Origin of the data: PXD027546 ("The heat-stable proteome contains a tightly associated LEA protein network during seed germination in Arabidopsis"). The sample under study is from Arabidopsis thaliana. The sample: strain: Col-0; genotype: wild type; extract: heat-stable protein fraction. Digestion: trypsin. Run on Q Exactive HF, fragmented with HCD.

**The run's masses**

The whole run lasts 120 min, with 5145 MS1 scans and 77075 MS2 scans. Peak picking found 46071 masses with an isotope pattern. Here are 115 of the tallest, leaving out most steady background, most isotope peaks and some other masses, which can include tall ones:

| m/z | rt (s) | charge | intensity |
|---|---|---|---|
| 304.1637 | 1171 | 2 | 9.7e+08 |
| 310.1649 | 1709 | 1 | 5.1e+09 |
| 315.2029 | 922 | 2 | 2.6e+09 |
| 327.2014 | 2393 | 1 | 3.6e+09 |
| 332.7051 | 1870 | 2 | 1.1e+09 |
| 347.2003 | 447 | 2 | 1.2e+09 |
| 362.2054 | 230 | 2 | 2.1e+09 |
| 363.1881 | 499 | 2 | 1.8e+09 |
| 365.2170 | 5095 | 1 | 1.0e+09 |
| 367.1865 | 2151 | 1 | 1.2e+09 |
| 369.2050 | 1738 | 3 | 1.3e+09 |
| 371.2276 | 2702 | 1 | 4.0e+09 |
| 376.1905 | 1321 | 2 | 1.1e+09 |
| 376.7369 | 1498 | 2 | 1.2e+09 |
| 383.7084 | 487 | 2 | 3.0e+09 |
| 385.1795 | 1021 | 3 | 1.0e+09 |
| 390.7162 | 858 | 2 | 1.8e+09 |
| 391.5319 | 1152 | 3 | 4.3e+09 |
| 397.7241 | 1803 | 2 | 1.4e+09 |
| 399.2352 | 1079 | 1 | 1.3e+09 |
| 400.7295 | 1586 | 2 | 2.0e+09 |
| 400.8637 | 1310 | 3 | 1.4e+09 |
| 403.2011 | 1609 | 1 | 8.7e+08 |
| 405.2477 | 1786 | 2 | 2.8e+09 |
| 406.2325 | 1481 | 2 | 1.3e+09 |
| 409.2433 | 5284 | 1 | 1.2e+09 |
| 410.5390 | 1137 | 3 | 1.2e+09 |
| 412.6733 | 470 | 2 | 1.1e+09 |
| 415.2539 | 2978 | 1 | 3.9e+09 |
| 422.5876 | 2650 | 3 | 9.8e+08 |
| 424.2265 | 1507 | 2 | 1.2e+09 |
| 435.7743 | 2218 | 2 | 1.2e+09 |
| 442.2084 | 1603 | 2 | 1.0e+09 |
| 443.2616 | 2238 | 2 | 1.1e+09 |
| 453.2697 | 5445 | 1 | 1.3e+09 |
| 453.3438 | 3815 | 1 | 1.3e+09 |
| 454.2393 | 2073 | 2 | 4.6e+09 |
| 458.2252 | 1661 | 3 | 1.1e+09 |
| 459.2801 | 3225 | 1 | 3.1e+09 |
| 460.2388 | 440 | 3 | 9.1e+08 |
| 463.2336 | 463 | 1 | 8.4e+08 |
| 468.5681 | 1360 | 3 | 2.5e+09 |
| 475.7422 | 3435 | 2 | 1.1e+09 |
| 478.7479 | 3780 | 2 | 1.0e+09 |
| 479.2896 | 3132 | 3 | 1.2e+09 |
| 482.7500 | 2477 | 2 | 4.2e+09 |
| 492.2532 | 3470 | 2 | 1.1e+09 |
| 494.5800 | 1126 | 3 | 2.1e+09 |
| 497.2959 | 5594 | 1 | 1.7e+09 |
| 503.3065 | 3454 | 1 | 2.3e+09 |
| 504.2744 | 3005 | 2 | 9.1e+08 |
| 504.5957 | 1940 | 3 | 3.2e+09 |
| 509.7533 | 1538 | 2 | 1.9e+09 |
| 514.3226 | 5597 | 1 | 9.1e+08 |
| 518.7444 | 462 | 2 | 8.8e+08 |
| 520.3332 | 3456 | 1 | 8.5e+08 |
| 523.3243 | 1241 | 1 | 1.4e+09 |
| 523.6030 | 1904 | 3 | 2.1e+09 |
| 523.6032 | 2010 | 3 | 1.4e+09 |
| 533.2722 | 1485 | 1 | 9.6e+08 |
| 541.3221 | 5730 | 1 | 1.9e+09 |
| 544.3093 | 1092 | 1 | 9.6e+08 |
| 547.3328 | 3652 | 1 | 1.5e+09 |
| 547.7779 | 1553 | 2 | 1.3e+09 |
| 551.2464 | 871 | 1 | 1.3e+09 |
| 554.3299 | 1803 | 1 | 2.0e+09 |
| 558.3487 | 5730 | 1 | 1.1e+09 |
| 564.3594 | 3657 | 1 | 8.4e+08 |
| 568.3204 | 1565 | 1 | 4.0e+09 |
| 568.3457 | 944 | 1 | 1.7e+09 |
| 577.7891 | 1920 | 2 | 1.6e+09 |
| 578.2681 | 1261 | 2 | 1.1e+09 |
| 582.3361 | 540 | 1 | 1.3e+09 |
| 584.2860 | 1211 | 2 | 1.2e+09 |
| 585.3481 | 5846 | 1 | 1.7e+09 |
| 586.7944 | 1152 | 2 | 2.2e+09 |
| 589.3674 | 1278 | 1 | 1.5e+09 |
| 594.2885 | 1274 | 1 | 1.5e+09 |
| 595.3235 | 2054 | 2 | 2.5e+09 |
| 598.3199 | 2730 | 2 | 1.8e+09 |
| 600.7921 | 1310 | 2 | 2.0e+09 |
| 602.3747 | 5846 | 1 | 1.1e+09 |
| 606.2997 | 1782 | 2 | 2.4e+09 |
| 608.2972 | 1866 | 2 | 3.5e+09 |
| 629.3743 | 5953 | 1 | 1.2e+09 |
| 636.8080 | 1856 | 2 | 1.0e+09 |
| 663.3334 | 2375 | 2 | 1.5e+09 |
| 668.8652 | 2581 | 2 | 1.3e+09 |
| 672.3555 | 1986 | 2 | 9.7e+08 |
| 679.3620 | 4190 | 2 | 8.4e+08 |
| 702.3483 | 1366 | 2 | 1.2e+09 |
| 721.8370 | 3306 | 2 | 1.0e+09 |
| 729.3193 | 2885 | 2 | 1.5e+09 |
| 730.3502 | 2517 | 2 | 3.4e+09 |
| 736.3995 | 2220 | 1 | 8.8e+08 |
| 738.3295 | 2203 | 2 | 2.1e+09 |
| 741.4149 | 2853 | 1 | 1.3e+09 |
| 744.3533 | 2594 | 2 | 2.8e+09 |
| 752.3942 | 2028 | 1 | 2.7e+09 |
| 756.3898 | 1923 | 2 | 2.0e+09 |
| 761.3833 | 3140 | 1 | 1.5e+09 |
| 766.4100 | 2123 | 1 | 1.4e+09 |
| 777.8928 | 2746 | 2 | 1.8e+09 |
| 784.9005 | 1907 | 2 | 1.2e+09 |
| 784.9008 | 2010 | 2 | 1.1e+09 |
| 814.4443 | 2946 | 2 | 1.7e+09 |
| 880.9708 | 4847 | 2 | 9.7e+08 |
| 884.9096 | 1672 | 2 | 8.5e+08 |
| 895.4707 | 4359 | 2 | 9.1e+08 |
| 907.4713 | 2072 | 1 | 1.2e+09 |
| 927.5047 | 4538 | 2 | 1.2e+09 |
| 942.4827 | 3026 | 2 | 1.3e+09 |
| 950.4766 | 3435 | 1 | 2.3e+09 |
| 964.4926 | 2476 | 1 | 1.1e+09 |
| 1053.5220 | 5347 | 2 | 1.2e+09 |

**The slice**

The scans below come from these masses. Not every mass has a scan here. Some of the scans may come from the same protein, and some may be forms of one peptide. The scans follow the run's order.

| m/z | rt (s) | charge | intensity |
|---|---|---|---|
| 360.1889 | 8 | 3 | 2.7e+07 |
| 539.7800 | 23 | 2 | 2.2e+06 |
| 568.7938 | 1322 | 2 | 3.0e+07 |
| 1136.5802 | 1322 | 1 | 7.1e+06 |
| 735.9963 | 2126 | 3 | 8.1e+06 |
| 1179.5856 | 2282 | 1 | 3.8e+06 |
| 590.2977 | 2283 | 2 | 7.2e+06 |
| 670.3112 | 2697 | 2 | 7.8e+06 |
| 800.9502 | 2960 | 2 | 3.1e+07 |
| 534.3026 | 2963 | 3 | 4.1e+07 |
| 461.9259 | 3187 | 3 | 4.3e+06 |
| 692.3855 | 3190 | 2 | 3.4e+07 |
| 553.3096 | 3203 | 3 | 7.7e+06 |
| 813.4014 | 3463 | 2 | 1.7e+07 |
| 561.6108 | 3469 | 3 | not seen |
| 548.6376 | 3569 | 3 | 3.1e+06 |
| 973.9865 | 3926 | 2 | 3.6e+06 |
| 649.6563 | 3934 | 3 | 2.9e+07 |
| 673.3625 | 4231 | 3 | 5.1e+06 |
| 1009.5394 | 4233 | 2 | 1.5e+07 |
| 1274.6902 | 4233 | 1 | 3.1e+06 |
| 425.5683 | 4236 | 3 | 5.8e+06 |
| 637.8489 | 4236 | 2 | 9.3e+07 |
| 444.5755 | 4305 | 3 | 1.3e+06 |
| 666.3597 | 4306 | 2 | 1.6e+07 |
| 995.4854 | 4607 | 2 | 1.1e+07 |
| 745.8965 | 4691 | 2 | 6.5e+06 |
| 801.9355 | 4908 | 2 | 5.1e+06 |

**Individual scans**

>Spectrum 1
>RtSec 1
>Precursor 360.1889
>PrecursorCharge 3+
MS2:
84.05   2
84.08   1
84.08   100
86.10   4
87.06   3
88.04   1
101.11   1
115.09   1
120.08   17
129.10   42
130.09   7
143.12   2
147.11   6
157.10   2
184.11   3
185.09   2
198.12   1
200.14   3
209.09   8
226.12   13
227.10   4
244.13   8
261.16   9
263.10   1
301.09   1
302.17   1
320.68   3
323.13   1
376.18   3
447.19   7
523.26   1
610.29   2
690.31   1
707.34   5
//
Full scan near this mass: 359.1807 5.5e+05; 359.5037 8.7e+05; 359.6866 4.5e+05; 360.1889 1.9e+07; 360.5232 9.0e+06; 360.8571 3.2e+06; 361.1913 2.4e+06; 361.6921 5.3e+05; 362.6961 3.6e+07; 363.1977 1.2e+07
Peak labels: 147.11 y1 | 261.16 y2 | 376.18 y3 | 523.26 y4 | 610.29 y5 | 707.34 y6 | 244.13 b2 | 129.10 y1-H2O | 130.09 y1-NH3 | 690.31 y6-NH3 | 226.12 b2-H2O | 227.10 b2-NH3 | 101.11 a1 | 447.19 int. PSFD | 84.08 K-NH3 immonium | 87.06 N immonium | 88.04 D immonium | 120.08 F immonium
Putative IDs:
1. KDKPSFDNK (secure, 99%)

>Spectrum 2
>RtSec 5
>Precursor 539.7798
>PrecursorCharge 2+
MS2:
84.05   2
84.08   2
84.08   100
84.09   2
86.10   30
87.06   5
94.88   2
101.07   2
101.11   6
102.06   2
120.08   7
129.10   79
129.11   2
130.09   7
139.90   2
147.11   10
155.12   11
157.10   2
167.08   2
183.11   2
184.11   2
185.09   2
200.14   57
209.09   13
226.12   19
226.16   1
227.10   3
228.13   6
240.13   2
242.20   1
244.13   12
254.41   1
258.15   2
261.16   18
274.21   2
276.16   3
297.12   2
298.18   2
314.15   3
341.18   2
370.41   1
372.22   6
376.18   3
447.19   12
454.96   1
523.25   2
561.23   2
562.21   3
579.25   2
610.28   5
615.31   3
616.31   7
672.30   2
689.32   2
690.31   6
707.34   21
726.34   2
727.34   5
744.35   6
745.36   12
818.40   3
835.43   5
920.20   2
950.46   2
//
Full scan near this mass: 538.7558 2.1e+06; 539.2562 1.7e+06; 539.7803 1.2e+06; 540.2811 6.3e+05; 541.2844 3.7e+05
The same neutral mass as scan 1, in a different charge state and at about the same time. The peaks in common include that scan's b2, y1, y2, y3, y4, y5 and y6.
Peak labels: 147.11 y1 | 261.16 y2 | 376.18 y3 | 523.25 y4 | 610.28 y5 | 707.34 y6 | 835.43 y7 | 950.46 y8 | 244.13 b2 | 372.22 b3 | 818.40 b7 | 129.10 y1-H2O | 130.09 y1-NH3 | 689.32 y6-H2O | 690.31 y6-NH3 | 226.12 b2-H2O | 227.10 b2-NH3 | 101.11 a1 | 341.18 int. DKP | 447.19 int. PSFD | 561.23 int. PSFDN | 84.08 K-NH3 immonium | 87.06 N immonium | 120.08 F immonium
Putative IDs:
1. KDKPSFDNK (secure, 99%)

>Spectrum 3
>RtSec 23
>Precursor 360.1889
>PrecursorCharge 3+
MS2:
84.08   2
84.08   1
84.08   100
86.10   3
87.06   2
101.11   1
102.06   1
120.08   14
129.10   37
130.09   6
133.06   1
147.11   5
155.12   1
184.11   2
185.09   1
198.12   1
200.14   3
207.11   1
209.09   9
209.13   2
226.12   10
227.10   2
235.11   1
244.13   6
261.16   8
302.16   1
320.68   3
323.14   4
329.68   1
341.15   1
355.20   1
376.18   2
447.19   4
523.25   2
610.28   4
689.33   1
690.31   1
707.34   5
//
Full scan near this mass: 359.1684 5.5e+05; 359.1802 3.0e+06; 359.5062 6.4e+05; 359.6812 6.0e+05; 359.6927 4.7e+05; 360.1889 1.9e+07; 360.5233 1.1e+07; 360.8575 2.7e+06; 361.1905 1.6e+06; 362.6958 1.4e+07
The same precursor as scan 1 and at about the same time. Recurring here: that scan's b2, y1, y2, y3, y4, y5 and y6.
Peak labels: 147.11 y1 | 261.16 y2 | 376.18 y3 | 523.25 y4 | 610.28 y5 | 707.34 y6 | 244.13 b2 | 129.10 y1-H2O | 130.09 y1-NH3 | 689.33 y6-H2O | 690.31 y6-NH3 | 226.12 b2-H2O | 227.10 b2-NH3 | 355.20 b3-NH3 | 101.11 a1 | 447.19 int. PSFD | 84.08 K-NH3 immonium | 87.06 N immonium | 120.08 F immonium
Putative IDs:
1. KDKPSFDNK (secure, 99%)

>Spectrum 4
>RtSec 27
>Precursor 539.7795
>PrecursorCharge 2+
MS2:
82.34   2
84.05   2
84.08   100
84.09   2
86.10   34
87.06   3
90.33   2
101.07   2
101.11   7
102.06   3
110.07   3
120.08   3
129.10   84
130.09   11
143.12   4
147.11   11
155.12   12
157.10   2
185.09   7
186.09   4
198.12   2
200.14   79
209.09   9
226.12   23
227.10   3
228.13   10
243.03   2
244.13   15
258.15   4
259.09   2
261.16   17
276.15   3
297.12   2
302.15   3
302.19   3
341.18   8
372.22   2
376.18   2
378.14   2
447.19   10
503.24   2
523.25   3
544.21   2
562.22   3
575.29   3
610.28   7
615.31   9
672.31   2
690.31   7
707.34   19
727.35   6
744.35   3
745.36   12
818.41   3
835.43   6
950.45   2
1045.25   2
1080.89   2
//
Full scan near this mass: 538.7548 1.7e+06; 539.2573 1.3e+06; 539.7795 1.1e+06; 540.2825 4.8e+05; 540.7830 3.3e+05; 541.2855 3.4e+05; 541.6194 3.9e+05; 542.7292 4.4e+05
Same neutral mass as scan 1, at another charge and at about the same time. The peaks in common include scan 1's b2, y1, y2, y3, y4, y5 and y6.
Peak labels: 147.11 y1 | 261.16 y2 | 376.18 y3 | 523.25 y4 | 610.28 y5 | 707.34 y6 | 835.43 y7 | 950.45 y8 | 244.13 b2 | 372.22 b3 | 818.41 b7 | 129.10 y1-H2O | 130.09 y1-NH3 | 690.31 y6-NH3 | 226.12 b2-H2O | 227.10 b2-NH3 | 101.11 a1 | 341.18 int. DKP | 447.19 int. PSFD | 84.08 K-NH3 immonium | 87.06 N immonium | 120.08 F immonium
Putative IDs:
1. KDKPSFDNK (secure, 99%)

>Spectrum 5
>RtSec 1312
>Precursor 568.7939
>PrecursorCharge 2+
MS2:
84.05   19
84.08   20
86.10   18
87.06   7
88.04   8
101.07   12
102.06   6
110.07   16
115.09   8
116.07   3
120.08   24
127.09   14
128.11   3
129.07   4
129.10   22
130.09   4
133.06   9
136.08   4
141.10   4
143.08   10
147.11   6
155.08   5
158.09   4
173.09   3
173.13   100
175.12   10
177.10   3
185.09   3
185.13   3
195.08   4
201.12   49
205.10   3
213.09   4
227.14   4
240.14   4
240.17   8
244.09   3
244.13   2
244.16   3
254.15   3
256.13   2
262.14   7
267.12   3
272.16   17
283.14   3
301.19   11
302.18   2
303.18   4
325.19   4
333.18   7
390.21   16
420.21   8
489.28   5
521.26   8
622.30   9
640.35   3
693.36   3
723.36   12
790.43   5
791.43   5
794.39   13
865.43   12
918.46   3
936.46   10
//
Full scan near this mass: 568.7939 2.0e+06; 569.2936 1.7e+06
Peak labels: 147.11 y1 | 262.14 y2 | 333.18 y3 | 420.21 y4 | 521.26 y5 | 622.30 y6 | 723.36 y7 | 794.39 y8 | 865.43 y9 | 936.46 y10 | 201.12 b2 | 272.16 b3 | 129.10 y1-H2O | 130.09 y1-NH3 | 244.13 y2-H2O | 918.46 y10-H2O | 254.15 b3-H2O | 325.19 b4-H2O | 173.13 a2 | 244.16 a3 | 115.09 int. AA-CO | 143.08 int. AA | 155.08 int. AT-H2O | 173.09 int. AT | 185.13 int. LA | 84.08 K-NH3 immonium | 86.10 L/I immonium | 88.04 D immonium
Putative IDs:
1. SLAAATTTSADK (secure, 99%)

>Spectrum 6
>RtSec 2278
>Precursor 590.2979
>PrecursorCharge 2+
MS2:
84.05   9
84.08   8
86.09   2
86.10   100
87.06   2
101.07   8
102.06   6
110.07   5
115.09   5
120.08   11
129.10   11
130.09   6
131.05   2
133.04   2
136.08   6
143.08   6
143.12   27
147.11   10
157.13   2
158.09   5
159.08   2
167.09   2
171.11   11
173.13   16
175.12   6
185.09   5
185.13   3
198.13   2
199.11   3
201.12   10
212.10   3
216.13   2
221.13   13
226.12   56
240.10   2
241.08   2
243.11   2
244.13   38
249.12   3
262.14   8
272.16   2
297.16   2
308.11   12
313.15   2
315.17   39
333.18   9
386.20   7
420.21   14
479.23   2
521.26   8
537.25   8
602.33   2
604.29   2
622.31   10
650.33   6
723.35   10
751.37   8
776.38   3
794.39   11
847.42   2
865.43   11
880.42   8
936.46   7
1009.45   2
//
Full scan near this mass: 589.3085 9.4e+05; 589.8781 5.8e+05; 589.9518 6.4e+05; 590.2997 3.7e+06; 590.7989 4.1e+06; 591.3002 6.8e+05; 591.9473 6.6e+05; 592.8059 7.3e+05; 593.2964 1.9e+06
Compared with scan 5, the neutral mass is about 43.01 Da heavier. Shared peaks include scan 5's y3, y4, y5, y6, y7, y8, y9 and y10. Shifted by that mass: that scan's b2 to 244.13, b3 to 315.17.
Peak labels: 147.11 y1 | 262.14 y2 | 333.18 y3 | 420.21 y4 | 521.26 y5 | 622.31 y6 | 723.35 y7 | 794.39 y8 | 865.43 y9 | 936.46 y10 | 131.05 b1 | 244.13 b2 | 315.17 b3 | 386.20 b4 | 847.42 b9 | 129.10 y1-H2O | 130.09 y1-NH3 | 604.29 y6-H2O | 776.38 y8-H2O | 226.12 b2-H2O | 297.16 b3-H2O | 216.13 a2 | 115.09 int. AA-CO | 143.08 int. AA | 157.13 int. LA-CO | 159.08 int. SA | 185.13 int. LA | 84.08 K-NH3 immonium | 86.10 L/I immonium
Putative IDs:
1. [+43.0058]-SLAAATTTSADK (probable, 90%)

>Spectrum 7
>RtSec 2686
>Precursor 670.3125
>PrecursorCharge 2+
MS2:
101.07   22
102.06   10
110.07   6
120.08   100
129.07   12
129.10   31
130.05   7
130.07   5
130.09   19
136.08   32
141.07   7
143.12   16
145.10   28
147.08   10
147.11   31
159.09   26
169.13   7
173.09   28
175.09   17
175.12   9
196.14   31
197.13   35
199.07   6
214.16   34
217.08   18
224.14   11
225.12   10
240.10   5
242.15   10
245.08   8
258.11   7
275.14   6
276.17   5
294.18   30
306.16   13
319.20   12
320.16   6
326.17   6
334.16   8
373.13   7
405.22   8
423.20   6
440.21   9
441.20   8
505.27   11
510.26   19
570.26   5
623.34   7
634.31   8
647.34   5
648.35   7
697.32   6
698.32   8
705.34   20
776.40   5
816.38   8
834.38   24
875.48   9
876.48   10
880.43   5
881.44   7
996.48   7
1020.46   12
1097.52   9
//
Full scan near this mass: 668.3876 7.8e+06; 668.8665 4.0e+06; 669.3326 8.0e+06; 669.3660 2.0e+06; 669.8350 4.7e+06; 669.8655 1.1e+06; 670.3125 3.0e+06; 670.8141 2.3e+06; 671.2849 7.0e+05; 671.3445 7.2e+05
Peak labels: 147.11 y1 | 319.20 y3 | 505.27 y5 | 634.31 y6 | 705.34 y7 | 834.38 y8 | 1020.46 y9 | 173.09 b2 | 320.16 b3 | 129.10 y1-H2O | 130.09 y1-NH3 | 816.38 y8-H2O | 145.10 a2 | 240.10 int. AEG-H2O | 258.11 int. AEG | 102.06 E immonium | 120.08 F immonium | 159.09 W immonium
Putative IDs:
1. TAFWEAEGETAK (secure, 99%)

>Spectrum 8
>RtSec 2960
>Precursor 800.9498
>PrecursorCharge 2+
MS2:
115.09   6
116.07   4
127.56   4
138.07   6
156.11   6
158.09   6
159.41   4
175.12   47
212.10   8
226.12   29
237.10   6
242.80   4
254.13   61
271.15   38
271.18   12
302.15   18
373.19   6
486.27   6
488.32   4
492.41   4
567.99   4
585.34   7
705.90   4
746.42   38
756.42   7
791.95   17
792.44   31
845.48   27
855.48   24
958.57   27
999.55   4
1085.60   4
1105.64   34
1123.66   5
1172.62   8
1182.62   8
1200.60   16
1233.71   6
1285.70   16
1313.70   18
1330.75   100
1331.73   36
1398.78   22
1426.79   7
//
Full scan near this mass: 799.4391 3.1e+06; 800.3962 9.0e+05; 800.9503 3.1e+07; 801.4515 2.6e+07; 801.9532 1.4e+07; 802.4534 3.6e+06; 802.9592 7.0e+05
Peak labels: 175.12 y1 | 488.32 y4 | 746.42 y7 | 845.48 y8 | 958.57 y9 | 1105.64 y10 | 1233.71 y11 | 1330.75 y12 | 271.15 b2 | 756.42 b6 | 855.48 b7 | 999.55 b9 | 1200.60 b11 | 1313.70 b12 | 1426.79 b13 | 158.09 y1-NH3 | 271.18 y2-NH3 | 585.34 y5-NH3 | 254.13 b2-NH3 | 1182.62 b11-H2O | 1172.62 a11 | 1285.70 a12 | 1398.78 a13 | 791.95 precursor-H2O++ | 792.44 precursor-NH3++ | 226.12 int. PQ | 486.27 int. PQFL
Putative IDs:
1. NRPQFLVGSNSLLR (secure, 99%)

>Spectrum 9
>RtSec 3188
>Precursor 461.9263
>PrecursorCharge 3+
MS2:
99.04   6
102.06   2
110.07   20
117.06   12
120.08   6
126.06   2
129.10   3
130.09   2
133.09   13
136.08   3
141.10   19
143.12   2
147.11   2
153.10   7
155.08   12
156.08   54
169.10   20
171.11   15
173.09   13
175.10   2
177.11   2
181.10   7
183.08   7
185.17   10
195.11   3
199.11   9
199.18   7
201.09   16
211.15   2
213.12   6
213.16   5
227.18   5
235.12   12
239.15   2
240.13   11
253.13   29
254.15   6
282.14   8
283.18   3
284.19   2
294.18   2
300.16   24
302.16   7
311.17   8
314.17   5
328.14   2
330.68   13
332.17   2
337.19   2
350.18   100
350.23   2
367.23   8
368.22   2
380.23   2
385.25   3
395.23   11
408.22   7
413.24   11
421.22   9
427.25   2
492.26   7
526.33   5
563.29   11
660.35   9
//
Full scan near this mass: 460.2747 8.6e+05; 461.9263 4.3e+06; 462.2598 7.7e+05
Peak labels: 156.08 y1 | 253.13 y2 | 350.18 y3 | 421.22 y4 | 492.26 y5 | 563.29 y6 | 660.35 y7 | 330.68 y7++ | 201.09 b2 | 300.16 b3 | 413.24 b4 | 526.33 b5 | 235.12 y2-H2O | 332.17 y3-H2O | 183.08 b2-H2O | 395.23 b4-H2O | 102.06 a1 | 173.09 a2 | 385.25 a4 | 141.10 int. PA-CO | 143.12 int. AV-CO | 169.10 int. PA | 171.11 int. AV | 181.10 int. PT-H2O | 185.17 int. VI-CO | 195.11 int. PP | 199.11 int. PT | 199.18 int. IL-CO | 211.15 int. LP | 213.16 int. VI | 227.18 int. IL | 240.13 int. PAA | 311.17 int. PAAA | 337.19 int. AAPP | 408.22 int. PAAAP | 110.07 H immonium
Putative IDs:
1. EAVILPTPAAAPPH (secure, 99%)

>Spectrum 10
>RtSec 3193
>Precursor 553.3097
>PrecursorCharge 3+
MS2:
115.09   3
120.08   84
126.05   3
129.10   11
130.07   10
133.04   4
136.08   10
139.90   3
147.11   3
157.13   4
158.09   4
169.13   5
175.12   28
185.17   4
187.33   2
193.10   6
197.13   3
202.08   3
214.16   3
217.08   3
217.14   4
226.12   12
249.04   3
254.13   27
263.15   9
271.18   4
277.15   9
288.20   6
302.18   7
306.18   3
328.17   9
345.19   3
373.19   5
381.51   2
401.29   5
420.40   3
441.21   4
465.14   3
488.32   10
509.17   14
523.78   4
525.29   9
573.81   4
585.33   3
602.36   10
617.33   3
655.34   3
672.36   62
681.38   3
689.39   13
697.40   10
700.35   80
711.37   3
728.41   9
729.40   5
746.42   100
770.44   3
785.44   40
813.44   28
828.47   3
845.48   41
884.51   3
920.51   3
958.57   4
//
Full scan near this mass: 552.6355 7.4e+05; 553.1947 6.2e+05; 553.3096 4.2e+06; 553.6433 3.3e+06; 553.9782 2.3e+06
Against scan 8, this peptide measures about 57.02 Da heavier. The peaks in common include that scan's y1, y4, y7, y8 and y9. Shifted by that mass: that scan's b2 to 328.17, b6 to 813.44.
Peak labels: 175.12 y1 | 288.20 y2 | 401.29 y3 | 488.32 y4 | 602.36 y5 | 689.39 y6 | 746.42 y7 | 845.48 y8 | 958.57 y9 | 328.17 b2 | 277.15 b4++ | 700.35 b5 | 813.44 b6 | 158.09 y1-NH3 | 271.18 y2-NH3 | 585.33 y5-NH3 | 728.41 y7-H2O | 672.36 a5 | 785.44 a6 | 202.08 int. SN | 226.12 int. PQ | 373.19 int. PQF | 120.08 F immonium
Putative IDs:
1. [+57.0215]-NRPQFLVGSNSLLR (favoured, 70%)

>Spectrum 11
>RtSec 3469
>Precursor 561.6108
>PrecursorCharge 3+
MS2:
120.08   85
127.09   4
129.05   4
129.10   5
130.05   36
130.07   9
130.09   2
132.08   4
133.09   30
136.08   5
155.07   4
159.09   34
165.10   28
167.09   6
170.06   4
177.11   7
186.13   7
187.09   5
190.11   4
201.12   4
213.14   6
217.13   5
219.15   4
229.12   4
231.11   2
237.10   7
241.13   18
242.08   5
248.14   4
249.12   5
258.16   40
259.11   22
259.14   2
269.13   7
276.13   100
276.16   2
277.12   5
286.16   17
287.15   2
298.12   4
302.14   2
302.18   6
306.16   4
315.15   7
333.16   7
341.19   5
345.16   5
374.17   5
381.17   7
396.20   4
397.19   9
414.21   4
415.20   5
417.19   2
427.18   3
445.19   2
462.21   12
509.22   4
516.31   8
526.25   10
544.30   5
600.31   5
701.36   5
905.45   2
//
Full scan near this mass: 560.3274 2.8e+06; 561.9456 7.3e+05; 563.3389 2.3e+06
Peak labels: 341.19 y2 | 600.31 y5 | 701.36 y6 | 905.45 y8 | 129.10 y1-H2O | 130.09 y1-NH3 | 241.13 y4-H2O++ | 120.08 F immonium
Putative IDs:
1. TGPFEFVGFTTSAH[+57.0215]K (uncertain, 40%)

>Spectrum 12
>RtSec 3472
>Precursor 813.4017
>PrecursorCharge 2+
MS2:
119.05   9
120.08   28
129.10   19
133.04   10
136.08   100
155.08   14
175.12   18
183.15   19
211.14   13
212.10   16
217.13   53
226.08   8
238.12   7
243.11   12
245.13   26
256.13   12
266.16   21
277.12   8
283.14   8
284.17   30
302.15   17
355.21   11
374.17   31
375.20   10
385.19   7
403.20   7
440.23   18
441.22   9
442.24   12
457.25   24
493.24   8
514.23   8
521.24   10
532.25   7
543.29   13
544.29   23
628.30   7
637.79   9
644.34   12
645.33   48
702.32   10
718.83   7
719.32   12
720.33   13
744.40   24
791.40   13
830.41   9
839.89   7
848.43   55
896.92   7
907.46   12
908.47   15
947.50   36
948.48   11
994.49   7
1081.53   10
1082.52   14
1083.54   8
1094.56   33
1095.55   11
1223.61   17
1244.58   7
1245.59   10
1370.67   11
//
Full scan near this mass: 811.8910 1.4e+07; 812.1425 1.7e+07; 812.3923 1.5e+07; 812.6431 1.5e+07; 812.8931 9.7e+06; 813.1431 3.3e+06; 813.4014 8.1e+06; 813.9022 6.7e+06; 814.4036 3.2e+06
Peak labels: 284.17 y2 | 355.21 y3 | 442.24 y4 | 543.29 y5 | 644.34 y6 | 791.40 y7 | 848.43 y8 | 947.50 y9 | 1094.56 y10 | 1223.61 y11 | 1370.67 y12 | 256.13 b3 | 403.20 b4 | 532.25 b5 | 129.10 y1-H2O | 266.16 y2-H2O | 830.41 y8-H2O | 238.12 b3-H2O | 385.19 b4-H2O | 514.23 b5-H2O | 375.20 a4 | 302.15 int. GPF | 374.17 int. PFE | 521.24 int. PFEF | 120.08 F immonium
Putative IDs:
1. TGPFEFVGFTTSAHK (secure, 99%)

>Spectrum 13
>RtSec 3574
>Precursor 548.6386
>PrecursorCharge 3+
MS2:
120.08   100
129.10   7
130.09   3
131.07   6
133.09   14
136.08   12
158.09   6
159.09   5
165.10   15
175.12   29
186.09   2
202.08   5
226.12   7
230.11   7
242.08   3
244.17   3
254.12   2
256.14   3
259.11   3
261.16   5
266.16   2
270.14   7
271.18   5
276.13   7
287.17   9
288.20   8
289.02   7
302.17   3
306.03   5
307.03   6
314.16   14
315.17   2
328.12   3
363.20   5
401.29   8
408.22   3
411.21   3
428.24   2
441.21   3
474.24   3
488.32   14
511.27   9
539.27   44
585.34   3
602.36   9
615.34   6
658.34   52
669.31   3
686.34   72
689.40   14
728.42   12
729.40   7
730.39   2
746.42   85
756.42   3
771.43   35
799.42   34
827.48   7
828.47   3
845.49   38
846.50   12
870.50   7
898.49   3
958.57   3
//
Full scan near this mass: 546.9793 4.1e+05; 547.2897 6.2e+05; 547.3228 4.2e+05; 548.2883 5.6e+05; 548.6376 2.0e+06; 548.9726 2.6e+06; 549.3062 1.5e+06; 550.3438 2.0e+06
Compared with scan 8, the neutral mass is about 43.01 Da heavier. Recurring here: that scan's y1, y4, y7, y8 and y9. Moved by the same mass: scan 8's b2 to 314.16, b6 to 799.42, b7 to 898.49.
Peak labels: 175.12 y1 | 288.20 y2 | 401.29 y3 | 488.32 y4 | 602.36 y5 | 689.40 y6 | 746.42 y7 | 845.49 y8 | 958.57 y9 | 314.16 b2 | 411.21 b3 | 539.27 b4 | 270.14 b4++ | 686.34 b5 | 799.42 b6 | 898.49 b7 | 158.09 y1-NH3 | 271.18 y2-NH3 | 585.34 y5-NH3 | 827.48 y8-H2O | 669.31 b5-NH3 | 511.27 a4 | 658.34 a5 | 771.43 a6 | 870.50 a7 | 202.08 int. SN | 226.12 int. PQ | 276.13 int. QF | 315.17 int. NSL | 120.08 F immonium
Putative IDs:
1. [+43.0058]-NRPQFLVGSNSLLR (probable, 85%)

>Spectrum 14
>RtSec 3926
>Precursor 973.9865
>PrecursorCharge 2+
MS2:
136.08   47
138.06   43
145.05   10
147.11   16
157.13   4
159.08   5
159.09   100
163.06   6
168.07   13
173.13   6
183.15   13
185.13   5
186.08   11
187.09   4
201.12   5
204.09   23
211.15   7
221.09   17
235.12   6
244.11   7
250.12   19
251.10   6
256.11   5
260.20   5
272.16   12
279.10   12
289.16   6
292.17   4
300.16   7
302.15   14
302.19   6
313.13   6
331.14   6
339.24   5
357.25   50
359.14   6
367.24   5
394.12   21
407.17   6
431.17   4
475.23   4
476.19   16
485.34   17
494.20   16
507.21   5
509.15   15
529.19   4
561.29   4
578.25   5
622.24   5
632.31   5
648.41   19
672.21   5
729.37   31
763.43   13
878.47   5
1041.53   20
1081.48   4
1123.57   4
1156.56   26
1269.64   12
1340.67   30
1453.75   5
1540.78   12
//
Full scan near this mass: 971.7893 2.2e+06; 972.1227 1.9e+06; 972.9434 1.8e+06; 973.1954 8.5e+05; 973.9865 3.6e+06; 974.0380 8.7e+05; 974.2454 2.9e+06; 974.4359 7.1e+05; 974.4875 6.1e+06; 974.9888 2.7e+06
Peak labels: 147.11 y1 | 260.20 y2 | 357.25 y3 | 485.34 y4 | 648.41 y5 | 763.43 y6 | 878.47 y7 | 1041.53 y8 | 1156.56 y9 | 1269.64 y10 | 1340.67 y11 | 1453.75 y12 | 1540.78 y13 | 221.09 b2 | 407.17 b3 | 494.20 b4 | 339.24 y3-H2O | 476.19 b4-H2O | 157.13 int. IA-CO | 173.13 int. SI-CO | 183.15 int. PL-CO | 185.13 int. IA | 201.12 int. SI | 211.15 int. PL | 244.11 int. GW | 251.10 int. DY-CO | 272.16 int. SIA | 279.10 int. DY | 292.17 int. YK | 300.16 int. ALD | 313.13 int. GWS-H2O | 331.14 int. GWS | 394.12 int. DYD | 507.21 int. LDYD | 509.15 int. DYDD | 136.08 Y immonium | 159.09 W immonium
Putative IDs:
1. YGWSIALDYDDYKPLK (probable, 90%)

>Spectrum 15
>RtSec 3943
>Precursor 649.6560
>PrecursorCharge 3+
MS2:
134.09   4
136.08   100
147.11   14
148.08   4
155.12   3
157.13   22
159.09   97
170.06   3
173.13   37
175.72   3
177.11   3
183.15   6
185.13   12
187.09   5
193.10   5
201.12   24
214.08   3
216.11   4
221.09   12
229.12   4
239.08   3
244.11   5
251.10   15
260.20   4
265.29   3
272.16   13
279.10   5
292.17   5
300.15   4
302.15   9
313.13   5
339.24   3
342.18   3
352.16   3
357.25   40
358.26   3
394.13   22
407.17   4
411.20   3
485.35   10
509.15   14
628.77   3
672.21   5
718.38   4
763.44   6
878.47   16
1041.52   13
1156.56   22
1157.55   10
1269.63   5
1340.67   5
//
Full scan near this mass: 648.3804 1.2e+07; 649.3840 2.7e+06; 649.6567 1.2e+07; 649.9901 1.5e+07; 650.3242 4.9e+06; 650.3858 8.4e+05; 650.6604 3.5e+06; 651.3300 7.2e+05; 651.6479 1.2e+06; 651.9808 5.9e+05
Same neutral mass as scan 14, in a different charge state and at about the same time. The peaks in common include scan 14's y3, y4, y6, y7, y8, y9, y10 and y11.
Peak labels: 147.11 y1 | 260.20 y2 | 357.25 y3 | 485.35 y4 | 763.44 y6 | 878.47 y7 | 1041.52 y8 | 1156.56 y9 | 1269.63 y10 | 1340.67 y11 | 221.09 b2 | 407.17 b3 | 339.24 y3-H2O | 718.38 y12-H2O++ | 193.10 a2 | 157.13 int. IA-CO | 173.13 int. SI-CO | 185.13 int. IA | 201.12 int. SI | 216.11 int. GW-CO | 229.12 int. LD | 244.11 int. GW | 251.10 int. DY-CO | 272.16 int. SIA | 279.10 int. DY | 292.17 int. YK | 300.15 int. ALD | 394.13 int. DYD | 509.15 int. DYDD | 136.08 Y immonium | 159.09 W immonium
Putative IDs:
1. YGWSIALDYDDYKPLK (secure, 99%)

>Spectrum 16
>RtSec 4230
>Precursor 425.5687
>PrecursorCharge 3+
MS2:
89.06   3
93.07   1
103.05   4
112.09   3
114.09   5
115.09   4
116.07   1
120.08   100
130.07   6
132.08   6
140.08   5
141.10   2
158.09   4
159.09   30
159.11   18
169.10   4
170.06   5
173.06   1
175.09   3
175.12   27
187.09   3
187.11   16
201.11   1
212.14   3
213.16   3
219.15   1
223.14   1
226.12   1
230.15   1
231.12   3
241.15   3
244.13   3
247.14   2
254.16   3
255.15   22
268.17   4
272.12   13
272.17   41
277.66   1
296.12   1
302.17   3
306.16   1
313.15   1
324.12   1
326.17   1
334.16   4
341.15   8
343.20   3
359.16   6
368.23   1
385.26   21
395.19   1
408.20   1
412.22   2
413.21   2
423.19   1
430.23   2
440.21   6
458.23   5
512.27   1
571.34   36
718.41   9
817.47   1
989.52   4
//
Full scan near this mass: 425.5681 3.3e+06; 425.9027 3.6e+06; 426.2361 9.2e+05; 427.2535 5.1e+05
Peak labels: 175.12 y1 | 272.17 y2 | 385.26 y3 | 571.34 y4 | 718.41 y5 | 817.47 y6 | 989.52 y8 | 187.11 b2 | 343.20 b4 | 458.23 b5 | 158.09 y1-NH3 | 254.16 y2-H2O | 255.15 y2-NH3 | 368.23 y3-NH3 | 277.66 y4-NH3++ | 169.10 b2-H2O | 268.17 b3-H2O | 440.21 b5-H2O | 159.11 a2 | 430.23 a5 | 173.06 int. GD | 219.15 int. VF-CO | 226.12 int. SVG-H2O | 244.13 int. SVG | 247.14 int. VF | 272.12 int. VGD | 306.16 int. FW-CO | 334.16 int. FW | 359.16 int. SVGD | 112.09 R-NH3 immonium | 120.08 F immonium | 159.09 W immonium
Putative IDs:
1. VSVGDVFWIPR (secure, 99%)

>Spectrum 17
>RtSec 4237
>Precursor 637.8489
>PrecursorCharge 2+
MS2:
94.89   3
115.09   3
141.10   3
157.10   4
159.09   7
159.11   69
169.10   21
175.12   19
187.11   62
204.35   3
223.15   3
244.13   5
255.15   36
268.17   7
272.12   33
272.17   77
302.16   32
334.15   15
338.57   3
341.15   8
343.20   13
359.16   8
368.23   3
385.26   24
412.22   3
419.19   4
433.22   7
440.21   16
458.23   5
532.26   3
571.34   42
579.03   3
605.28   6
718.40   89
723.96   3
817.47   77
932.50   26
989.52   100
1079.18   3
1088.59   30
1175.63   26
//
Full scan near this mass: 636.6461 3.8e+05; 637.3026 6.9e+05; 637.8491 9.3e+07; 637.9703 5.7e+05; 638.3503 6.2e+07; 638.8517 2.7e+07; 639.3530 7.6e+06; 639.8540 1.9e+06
Same neutral mass as scan 16, at another charge and at about the same time. The peaks in common include that scan's b5, y1, y2, y3, y4, y5, y6 and y8.
Peak labels: 175.12 y1 | 272.17 y2 | 385.26 y3 | 571.34 y4 | 718.40 y5 | 817.47 y6 | 932.50 y7 | 989.52 y8 | 1088.59 y9 | 1175.63 y10 | 187.11 b2 | 343.20 b4 | 458.23 b5 | 255.15 y2-NH3 | 368.23 y3-NH3 | 169.10 b2-H2O | 268.17 b3-H2O | 440.21 b5-H2O | 159.11 a2 | 157.10 int. VG | 244.13 int. SVG | 272.12 int. VGD | 334.15 int. FW | 359.16 int. SVGD | 433.22 int. VFW | 159.09 W immonium
Putative IDs:
1. VSVGDVFWIPR (secure, 99%)

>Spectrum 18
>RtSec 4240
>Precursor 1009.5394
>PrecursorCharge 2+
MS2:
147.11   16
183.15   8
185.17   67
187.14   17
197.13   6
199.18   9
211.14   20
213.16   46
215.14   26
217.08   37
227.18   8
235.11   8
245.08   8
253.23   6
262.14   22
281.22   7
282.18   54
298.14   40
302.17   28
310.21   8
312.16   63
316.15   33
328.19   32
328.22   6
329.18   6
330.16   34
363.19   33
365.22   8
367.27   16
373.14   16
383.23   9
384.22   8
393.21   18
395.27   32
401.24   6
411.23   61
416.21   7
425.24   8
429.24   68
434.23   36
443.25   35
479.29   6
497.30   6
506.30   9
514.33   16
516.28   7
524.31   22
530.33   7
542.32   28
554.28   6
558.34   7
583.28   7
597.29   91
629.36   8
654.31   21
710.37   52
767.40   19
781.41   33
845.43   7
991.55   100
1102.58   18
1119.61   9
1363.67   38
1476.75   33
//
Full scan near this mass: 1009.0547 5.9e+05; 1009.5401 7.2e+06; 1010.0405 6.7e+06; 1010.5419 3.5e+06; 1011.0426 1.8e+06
Peak labels: 147.11 y1 | 262.14 y2 | 363.19 y3 | 434.23 y4 | 597.29 y5 | 710.37 y6 | 781.41 y7 | 991.55 y9 | 1119.61 y10 | 1363.67 y12 | 1476.75 y13 | 213.16 b2 | 328.19 b3 | 429.24 b4 | 542.32 b5 | 416.21 y4-H2O | 1102.58 y10-NH3 | 411.23 b4-H2O | 524.31 b5-H2O | 185.17 a2 | 401.24 a4 | 514.33 a5 | 183.15 int. PL-CO | 187.14 int. TL-CO | 197.13 int. TL-H2O | 199.18 int. LI-CO | 211.14 int. PL | 215.14 int. TL | 217.08 int. DT | 227.18 int. LI | 235.11 int. YA | 245.08 int. DE | 282.18 int. PLA | 298.14 int. VDT-H2O | 310.21 int. TLI-H2O | 312.16 int. DTL-H2O | 316.15 int. VDT | 328.22 int. TLI | 330.16 int. DTL | 373.14 int. DEQ | 395.27 int. PLAI | 443.25 int. DTLI | 629.36 int. PLAIYA
Putative IDs:
1. IVDTLIDEQPLAIYATDK (secure, 99%)

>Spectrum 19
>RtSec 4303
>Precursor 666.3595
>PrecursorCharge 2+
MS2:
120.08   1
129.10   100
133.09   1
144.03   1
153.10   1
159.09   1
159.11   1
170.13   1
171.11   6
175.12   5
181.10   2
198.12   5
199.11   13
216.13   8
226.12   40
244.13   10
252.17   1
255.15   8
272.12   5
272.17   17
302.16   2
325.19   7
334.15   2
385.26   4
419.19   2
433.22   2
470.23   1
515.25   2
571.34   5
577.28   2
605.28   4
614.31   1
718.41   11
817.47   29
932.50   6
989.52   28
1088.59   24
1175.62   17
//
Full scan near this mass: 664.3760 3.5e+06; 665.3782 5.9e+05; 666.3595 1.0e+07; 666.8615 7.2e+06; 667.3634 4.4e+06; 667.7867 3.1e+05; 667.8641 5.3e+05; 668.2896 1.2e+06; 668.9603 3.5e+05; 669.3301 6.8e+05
Against scan 16, the neutral mass is about 57.02 Da heavier. Recurring here: that scan's y1, y2, y3, y4, y5, y6 and y8. Shifted by that mass: that scan's b2 to 244.13, b5 to 515.25.
Peak labels: 175.12 y1 | 272.17 y2 | 385.26 y3 | 571.34 y4 | 718.41 y5 | 817.47 y6 | 932.50 y7 | 989.52 y8 | 1088.59 y9 | 1175.62 y10 | 244.13 b2 | 515.25 b5 | 614.31 b6 | 255.15 y2-NH3 | 226.12 b2-H2O | 325.19 b3-H2O | 129.10 a1 | 216.13 a2 | 272.12 int. VGD | 334.15 int. FW | 419.19 int. GDVF | 433.22 int. VFW | 120.08 F immonium | 159.09 W immonium
Putative IDs:
1. [+57.0215]-VSVGDVFWIPR (probable, 90%)

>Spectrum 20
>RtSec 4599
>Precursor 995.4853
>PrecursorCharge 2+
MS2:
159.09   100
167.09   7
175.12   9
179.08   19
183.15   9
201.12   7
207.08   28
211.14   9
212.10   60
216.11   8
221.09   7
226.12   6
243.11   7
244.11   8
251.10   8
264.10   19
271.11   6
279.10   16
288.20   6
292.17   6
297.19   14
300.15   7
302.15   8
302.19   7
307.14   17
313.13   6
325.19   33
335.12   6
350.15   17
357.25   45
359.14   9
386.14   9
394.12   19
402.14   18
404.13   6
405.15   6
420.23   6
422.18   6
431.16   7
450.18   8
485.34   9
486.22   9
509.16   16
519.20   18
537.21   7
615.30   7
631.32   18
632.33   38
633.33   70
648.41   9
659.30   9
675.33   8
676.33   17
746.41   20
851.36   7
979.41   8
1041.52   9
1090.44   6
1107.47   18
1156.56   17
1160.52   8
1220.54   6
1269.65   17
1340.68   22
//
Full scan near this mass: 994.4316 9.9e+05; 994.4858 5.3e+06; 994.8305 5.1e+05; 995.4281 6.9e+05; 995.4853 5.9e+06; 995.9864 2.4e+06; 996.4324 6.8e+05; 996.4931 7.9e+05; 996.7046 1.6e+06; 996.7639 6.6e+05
Relative to scan 14, the neutral mass is about 43.00 Da heavier. Recurring here: that scan's y3, y4, y5, y8, y9, y10 and y11. Moved by the same mass: scan 14's b2 to 264.10, b3 to 450.18, b4 to 537.21.
Peak labels: 357.25 y3 | 485.34 y4 | 648.41 y5 | 1041.52 y8 | 1156.56 y9 | 1269.65 y10 | 1340.68 y11 | 207.08 b1 | 264.10 b2 | 450.18 b3 | 537.21 b4 | 746.41 y6-NH3 | 519.20 b4-H2O | 179.08 a1 | 422.18 a3 | 300.15 int. ALD | 394.12 int. DYD | 509.16 int. DYDD | 159.09 W immonium
Putative IDs:
1. [+43.0058]-YGWSIALDYDDYKPLK (probable, 85%)

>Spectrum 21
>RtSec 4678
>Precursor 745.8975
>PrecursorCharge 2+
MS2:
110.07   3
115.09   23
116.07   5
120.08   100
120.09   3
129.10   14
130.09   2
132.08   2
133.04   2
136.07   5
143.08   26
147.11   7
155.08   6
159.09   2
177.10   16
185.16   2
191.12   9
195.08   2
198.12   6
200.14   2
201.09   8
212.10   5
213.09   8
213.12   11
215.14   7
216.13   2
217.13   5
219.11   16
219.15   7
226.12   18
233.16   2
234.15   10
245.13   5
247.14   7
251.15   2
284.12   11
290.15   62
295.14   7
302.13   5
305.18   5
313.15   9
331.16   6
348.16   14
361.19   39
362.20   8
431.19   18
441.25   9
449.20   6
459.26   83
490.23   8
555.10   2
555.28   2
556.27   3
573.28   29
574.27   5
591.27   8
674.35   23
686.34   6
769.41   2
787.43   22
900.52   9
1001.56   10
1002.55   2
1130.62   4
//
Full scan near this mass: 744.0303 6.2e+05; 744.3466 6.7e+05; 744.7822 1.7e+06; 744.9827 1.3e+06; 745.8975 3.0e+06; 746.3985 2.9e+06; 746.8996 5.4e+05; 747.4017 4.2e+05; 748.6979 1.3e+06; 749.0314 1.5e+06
Peak labels: 147.11 y1 | 234.15 y2 | 305.18 y3 | 362.20 y4 | 459.26 y5 | 674.35 y7 | 787.43 y8 | 900.52 y9 | 1001.56 y10 | 1130.62 y11 | 143.08 b1 | 290.15 b2 | 361.19 b3 | 490.23 b4 | 591.27 b5 | 129.10 y1-H2O | 130.09 y1-NH3 | 216.13 y2-H2O | 441.25 y5-H2O | 555.28 y6-H2O | 556.27 y6-NH3 | 769.41 y8-H2O | 686.34 b6-H2O | 115.09 a1 | 155.08 int. PG | 191.12 int. FA-CO | 201.09 int. AE | 212.10 int. NP | 215.14 int. TL | 219.11 int. FA | 226.12 int. PGA | 284.12 int. AET-H2O | 302.13 int. AET | 313.15 int. TNP | 348.16 int. FAE | 449.20 int. FAET | 120.08 F immonium
Putative IDs:
1. [+43.0058]-VFAETLLTNPGASK (probable, 90%)

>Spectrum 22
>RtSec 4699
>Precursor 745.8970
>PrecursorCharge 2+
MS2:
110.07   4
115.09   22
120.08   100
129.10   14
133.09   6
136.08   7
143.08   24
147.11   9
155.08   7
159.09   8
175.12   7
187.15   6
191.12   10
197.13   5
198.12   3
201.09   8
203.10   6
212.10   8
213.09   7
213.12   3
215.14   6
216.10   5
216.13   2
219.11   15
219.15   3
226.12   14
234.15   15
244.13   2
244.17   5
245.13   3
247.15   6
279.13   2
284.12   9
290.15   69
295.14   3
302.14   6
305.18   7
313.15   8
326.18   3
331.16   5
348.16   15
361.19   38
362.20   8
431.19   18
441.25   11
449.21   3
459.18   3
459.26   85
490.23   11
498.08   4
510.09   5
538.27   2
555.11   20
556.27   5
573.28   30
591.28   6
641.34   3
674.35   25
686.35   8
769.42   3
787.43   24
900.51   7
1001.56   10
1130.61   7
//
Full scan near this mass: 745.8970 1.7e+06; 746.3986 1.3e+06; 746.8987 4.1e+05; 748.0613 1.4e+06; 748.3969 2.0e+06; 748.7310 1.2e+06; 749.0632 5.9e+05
Same precursor as scan 21 and at about the same time. The peaks in common include scan 21's y3, y4, y5, y7, y8, y9, y10 and y11.
Peak labels: 147.11 y1 | 234.15 y2 | 305.18 y3 | 362.20 y4 | 459.26 y5 | 674.35 y7 | 787.43 y8 | 900.51 y9 | 1001.56 y10 | 1130.61 y11 | 143.08 b1 | 290.15 b2 | 361.19 b3 | 490.23 b4 | 591.28 b5 | 129.10 y1-H2O | 216.13 y2-H2O | 441.25 y5-H2O | 556.27 y6-NH3 | 769.42 y8-H2O | 686.35 b6-H2O | 115.09 a1 | 155.08 int. PG | 187.15 int. TL-CO | 191.12 int. FA-CO | 197.13 int. TL-H2O | 201.09 int. AE | 212.10 int. NP | 215.14 int. TL | 216.10 int. TN | 219.11 int. FA | 226.12 int. PGA | 284.12 int. AET-H2O | 295.14 int. TNP-H2O | 302.14 int. AET | 313.15 int. TNP | 348.16 int. FAE | 449.21 int. FAET | 120.08 F immonium
Putative IDs:
1. [+43.0058]-VFAETLLTNPGASK (probable, 90%)

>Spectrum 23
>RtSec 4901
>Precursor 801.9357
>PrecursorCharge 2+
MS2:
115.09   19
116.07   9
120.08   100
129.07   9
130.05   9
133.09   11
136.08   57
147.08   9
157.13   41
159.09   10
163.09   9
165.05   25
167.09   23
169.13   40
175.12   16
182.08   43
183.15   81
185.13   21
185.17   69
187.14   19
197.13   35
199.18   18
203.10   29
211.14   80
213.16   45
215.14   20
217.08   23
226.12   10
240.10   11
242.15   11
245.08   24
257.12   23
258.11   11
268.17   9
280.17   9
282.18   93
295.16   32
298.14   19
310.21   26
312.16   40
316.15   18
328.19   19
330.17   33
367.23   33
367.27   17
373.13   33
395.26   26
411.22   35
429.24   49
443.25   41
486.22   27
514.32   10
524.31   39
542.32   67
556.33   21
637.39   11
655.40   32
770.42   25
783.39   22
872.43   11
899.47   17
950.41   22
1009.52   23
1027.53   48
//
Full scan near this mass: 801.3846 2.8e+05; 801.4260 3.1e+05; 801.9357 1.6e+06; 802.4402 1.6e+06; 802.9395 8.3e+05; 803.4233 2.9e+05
Compared with scan 18, this peptide measures about 415.21 Da lighter. Shared peaks include that scan's b2, b3, b4 and b5. Shifted by that mass: scan 18's y5 to 182.08 (y1 here), y6 to 295.16 (y2 here).
Peak labels: 182.08 y1 | 295.16 y2 | 213.16 b2 | 328.19 b3 | 429.24 b4 | 542.32 b5 | 655.40 b6 | 770.42 b7 | 899.47 b8 | 1027.53 b9 | 411.22 b4-H2O | 524.31 b5-H2O | 637.39 b6-H2O | 1009.52 b9-H2O | 185.17 a2 | 514.32 a5 | 282.18 int. PLA | 298.14 int. VDT-H2O | 312.16 int. DTL-H2O | 316.15 int. VDT | 330.17 int. DTL | 373.13 int. DEQ | 395.26 int. PLAI | 136.08 Y immonium
Putative IDs:
1. IVDTLIDEQPLAIY (secure, 99%)

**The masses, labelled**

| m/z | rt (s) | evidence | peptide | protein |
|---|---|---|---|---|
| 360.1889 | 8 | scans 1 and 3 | KDKPSFDNK | At2g28490 |
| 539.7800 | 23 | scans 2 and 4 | KDKPSFDNK | At2g28490 |
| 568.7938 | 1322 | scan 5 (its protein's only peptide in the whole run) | SLAAATTTSADK | LTP8 (rests on one peptide) |
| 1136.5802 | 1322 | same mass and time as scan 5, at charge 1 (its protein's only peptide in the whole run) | SLAAATTTSADK | LTP8 (rests on one peptide) |
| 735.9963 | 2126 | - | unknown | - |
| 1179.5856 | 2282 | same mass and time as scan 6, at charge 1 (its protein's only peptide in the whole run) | [+43.0058]-SLAAATTTSADK | LTP8 (rests on one peptide) |
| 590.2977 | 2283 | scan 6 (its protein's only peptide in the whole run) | [+43.0058]-SLAAATTTSADK | LTP8 (rests on one peptide) |
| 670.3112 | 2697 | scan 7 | TAFWEAEGETAK | ATX1 |
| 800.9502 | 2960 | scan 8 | NRPQFLVGSNSLLR | At2g28490 |
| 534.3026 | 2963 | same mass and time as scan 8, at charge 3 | NRPQFLVGSNSLLR | At2g28490 |
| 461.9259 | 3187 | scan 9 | EAVILPTPAAAPPH | At2g28490 |
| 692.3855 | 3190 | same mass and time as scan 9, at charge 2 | EAVILPTPAAAPPH | At2g28490 |
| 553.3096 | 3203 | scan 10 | [+57.0215]-NRPQFLVGSNSLLR (uncertain) | At2g28490, if the peptide is right |
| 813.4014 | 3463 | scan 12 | TGPFEFVGFTTSAHK | At2g28490 |
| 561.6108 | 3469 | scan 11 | TGPFEFVGFTTSAH[+57.0215]K (only a guess) | At2g28490, if the peptide is right |
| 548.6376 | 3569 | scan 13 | [+43.0058]-NRPQFLVGSNSLLR | At2g28490 |
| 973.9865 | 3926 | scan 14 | YGWSIALDYDDYKPLK | At2g28490 |
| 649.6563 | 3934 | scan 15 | YGWSIALDYDDYKPLK | At2g28490 |
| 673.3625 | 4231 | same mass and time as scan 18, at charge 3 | IVDTLIDEQPLAIYATDK | FLA1 |
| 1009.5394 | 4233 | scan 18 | IVDTLIDEQPLAIYATDK | FLA1 |
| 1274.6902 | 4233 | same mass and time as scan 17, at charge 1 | VSVGDVFWIPR | At2g28490 |
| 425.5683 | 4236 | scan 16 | VSVGDVFWIPR | At2g28490 |
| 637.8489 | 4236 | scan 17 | VSVGDVFWIPR | At2g28490 |
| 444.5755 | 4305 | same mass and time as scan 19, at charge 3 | [+57.0215]-VSVGDVFWIPR | At2g28490 |
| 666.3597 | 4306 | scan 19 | [+57.0215]-VSVGDVFWIPR | At2g28490 |
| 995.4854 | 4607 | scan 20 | [+43.0058]-YGWSIALDYDDYKPLK | At2g28490 |
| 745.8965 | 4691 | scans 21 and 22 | [+43.0058]-VFAETLLTNPGASK | FLA1 |
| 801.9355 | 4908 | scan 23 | IVDTLIDEQPLAIY | FLA1 |

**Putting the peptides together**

- Scans 1, 2, 3, 4, 8, 9, 12, 13, 14, 15, 16, 17, 19 and 20: 6 peptides of Vicilin-like seed storage protein At2g28490 (At2g28490, Q9SK09). These scans cover residues 335-359, 412-422, 433-461 and 488-501 of its 511 residues. Scans 10 and 11 may belong here too.
- Scans 18, 21, 22 and 23: 3 peptides of Fasciclin-like arabinogalactan protein 1 (FLA1, Q9FM65). These scans cover residues 198-211 and 304-321 of its 424 residues.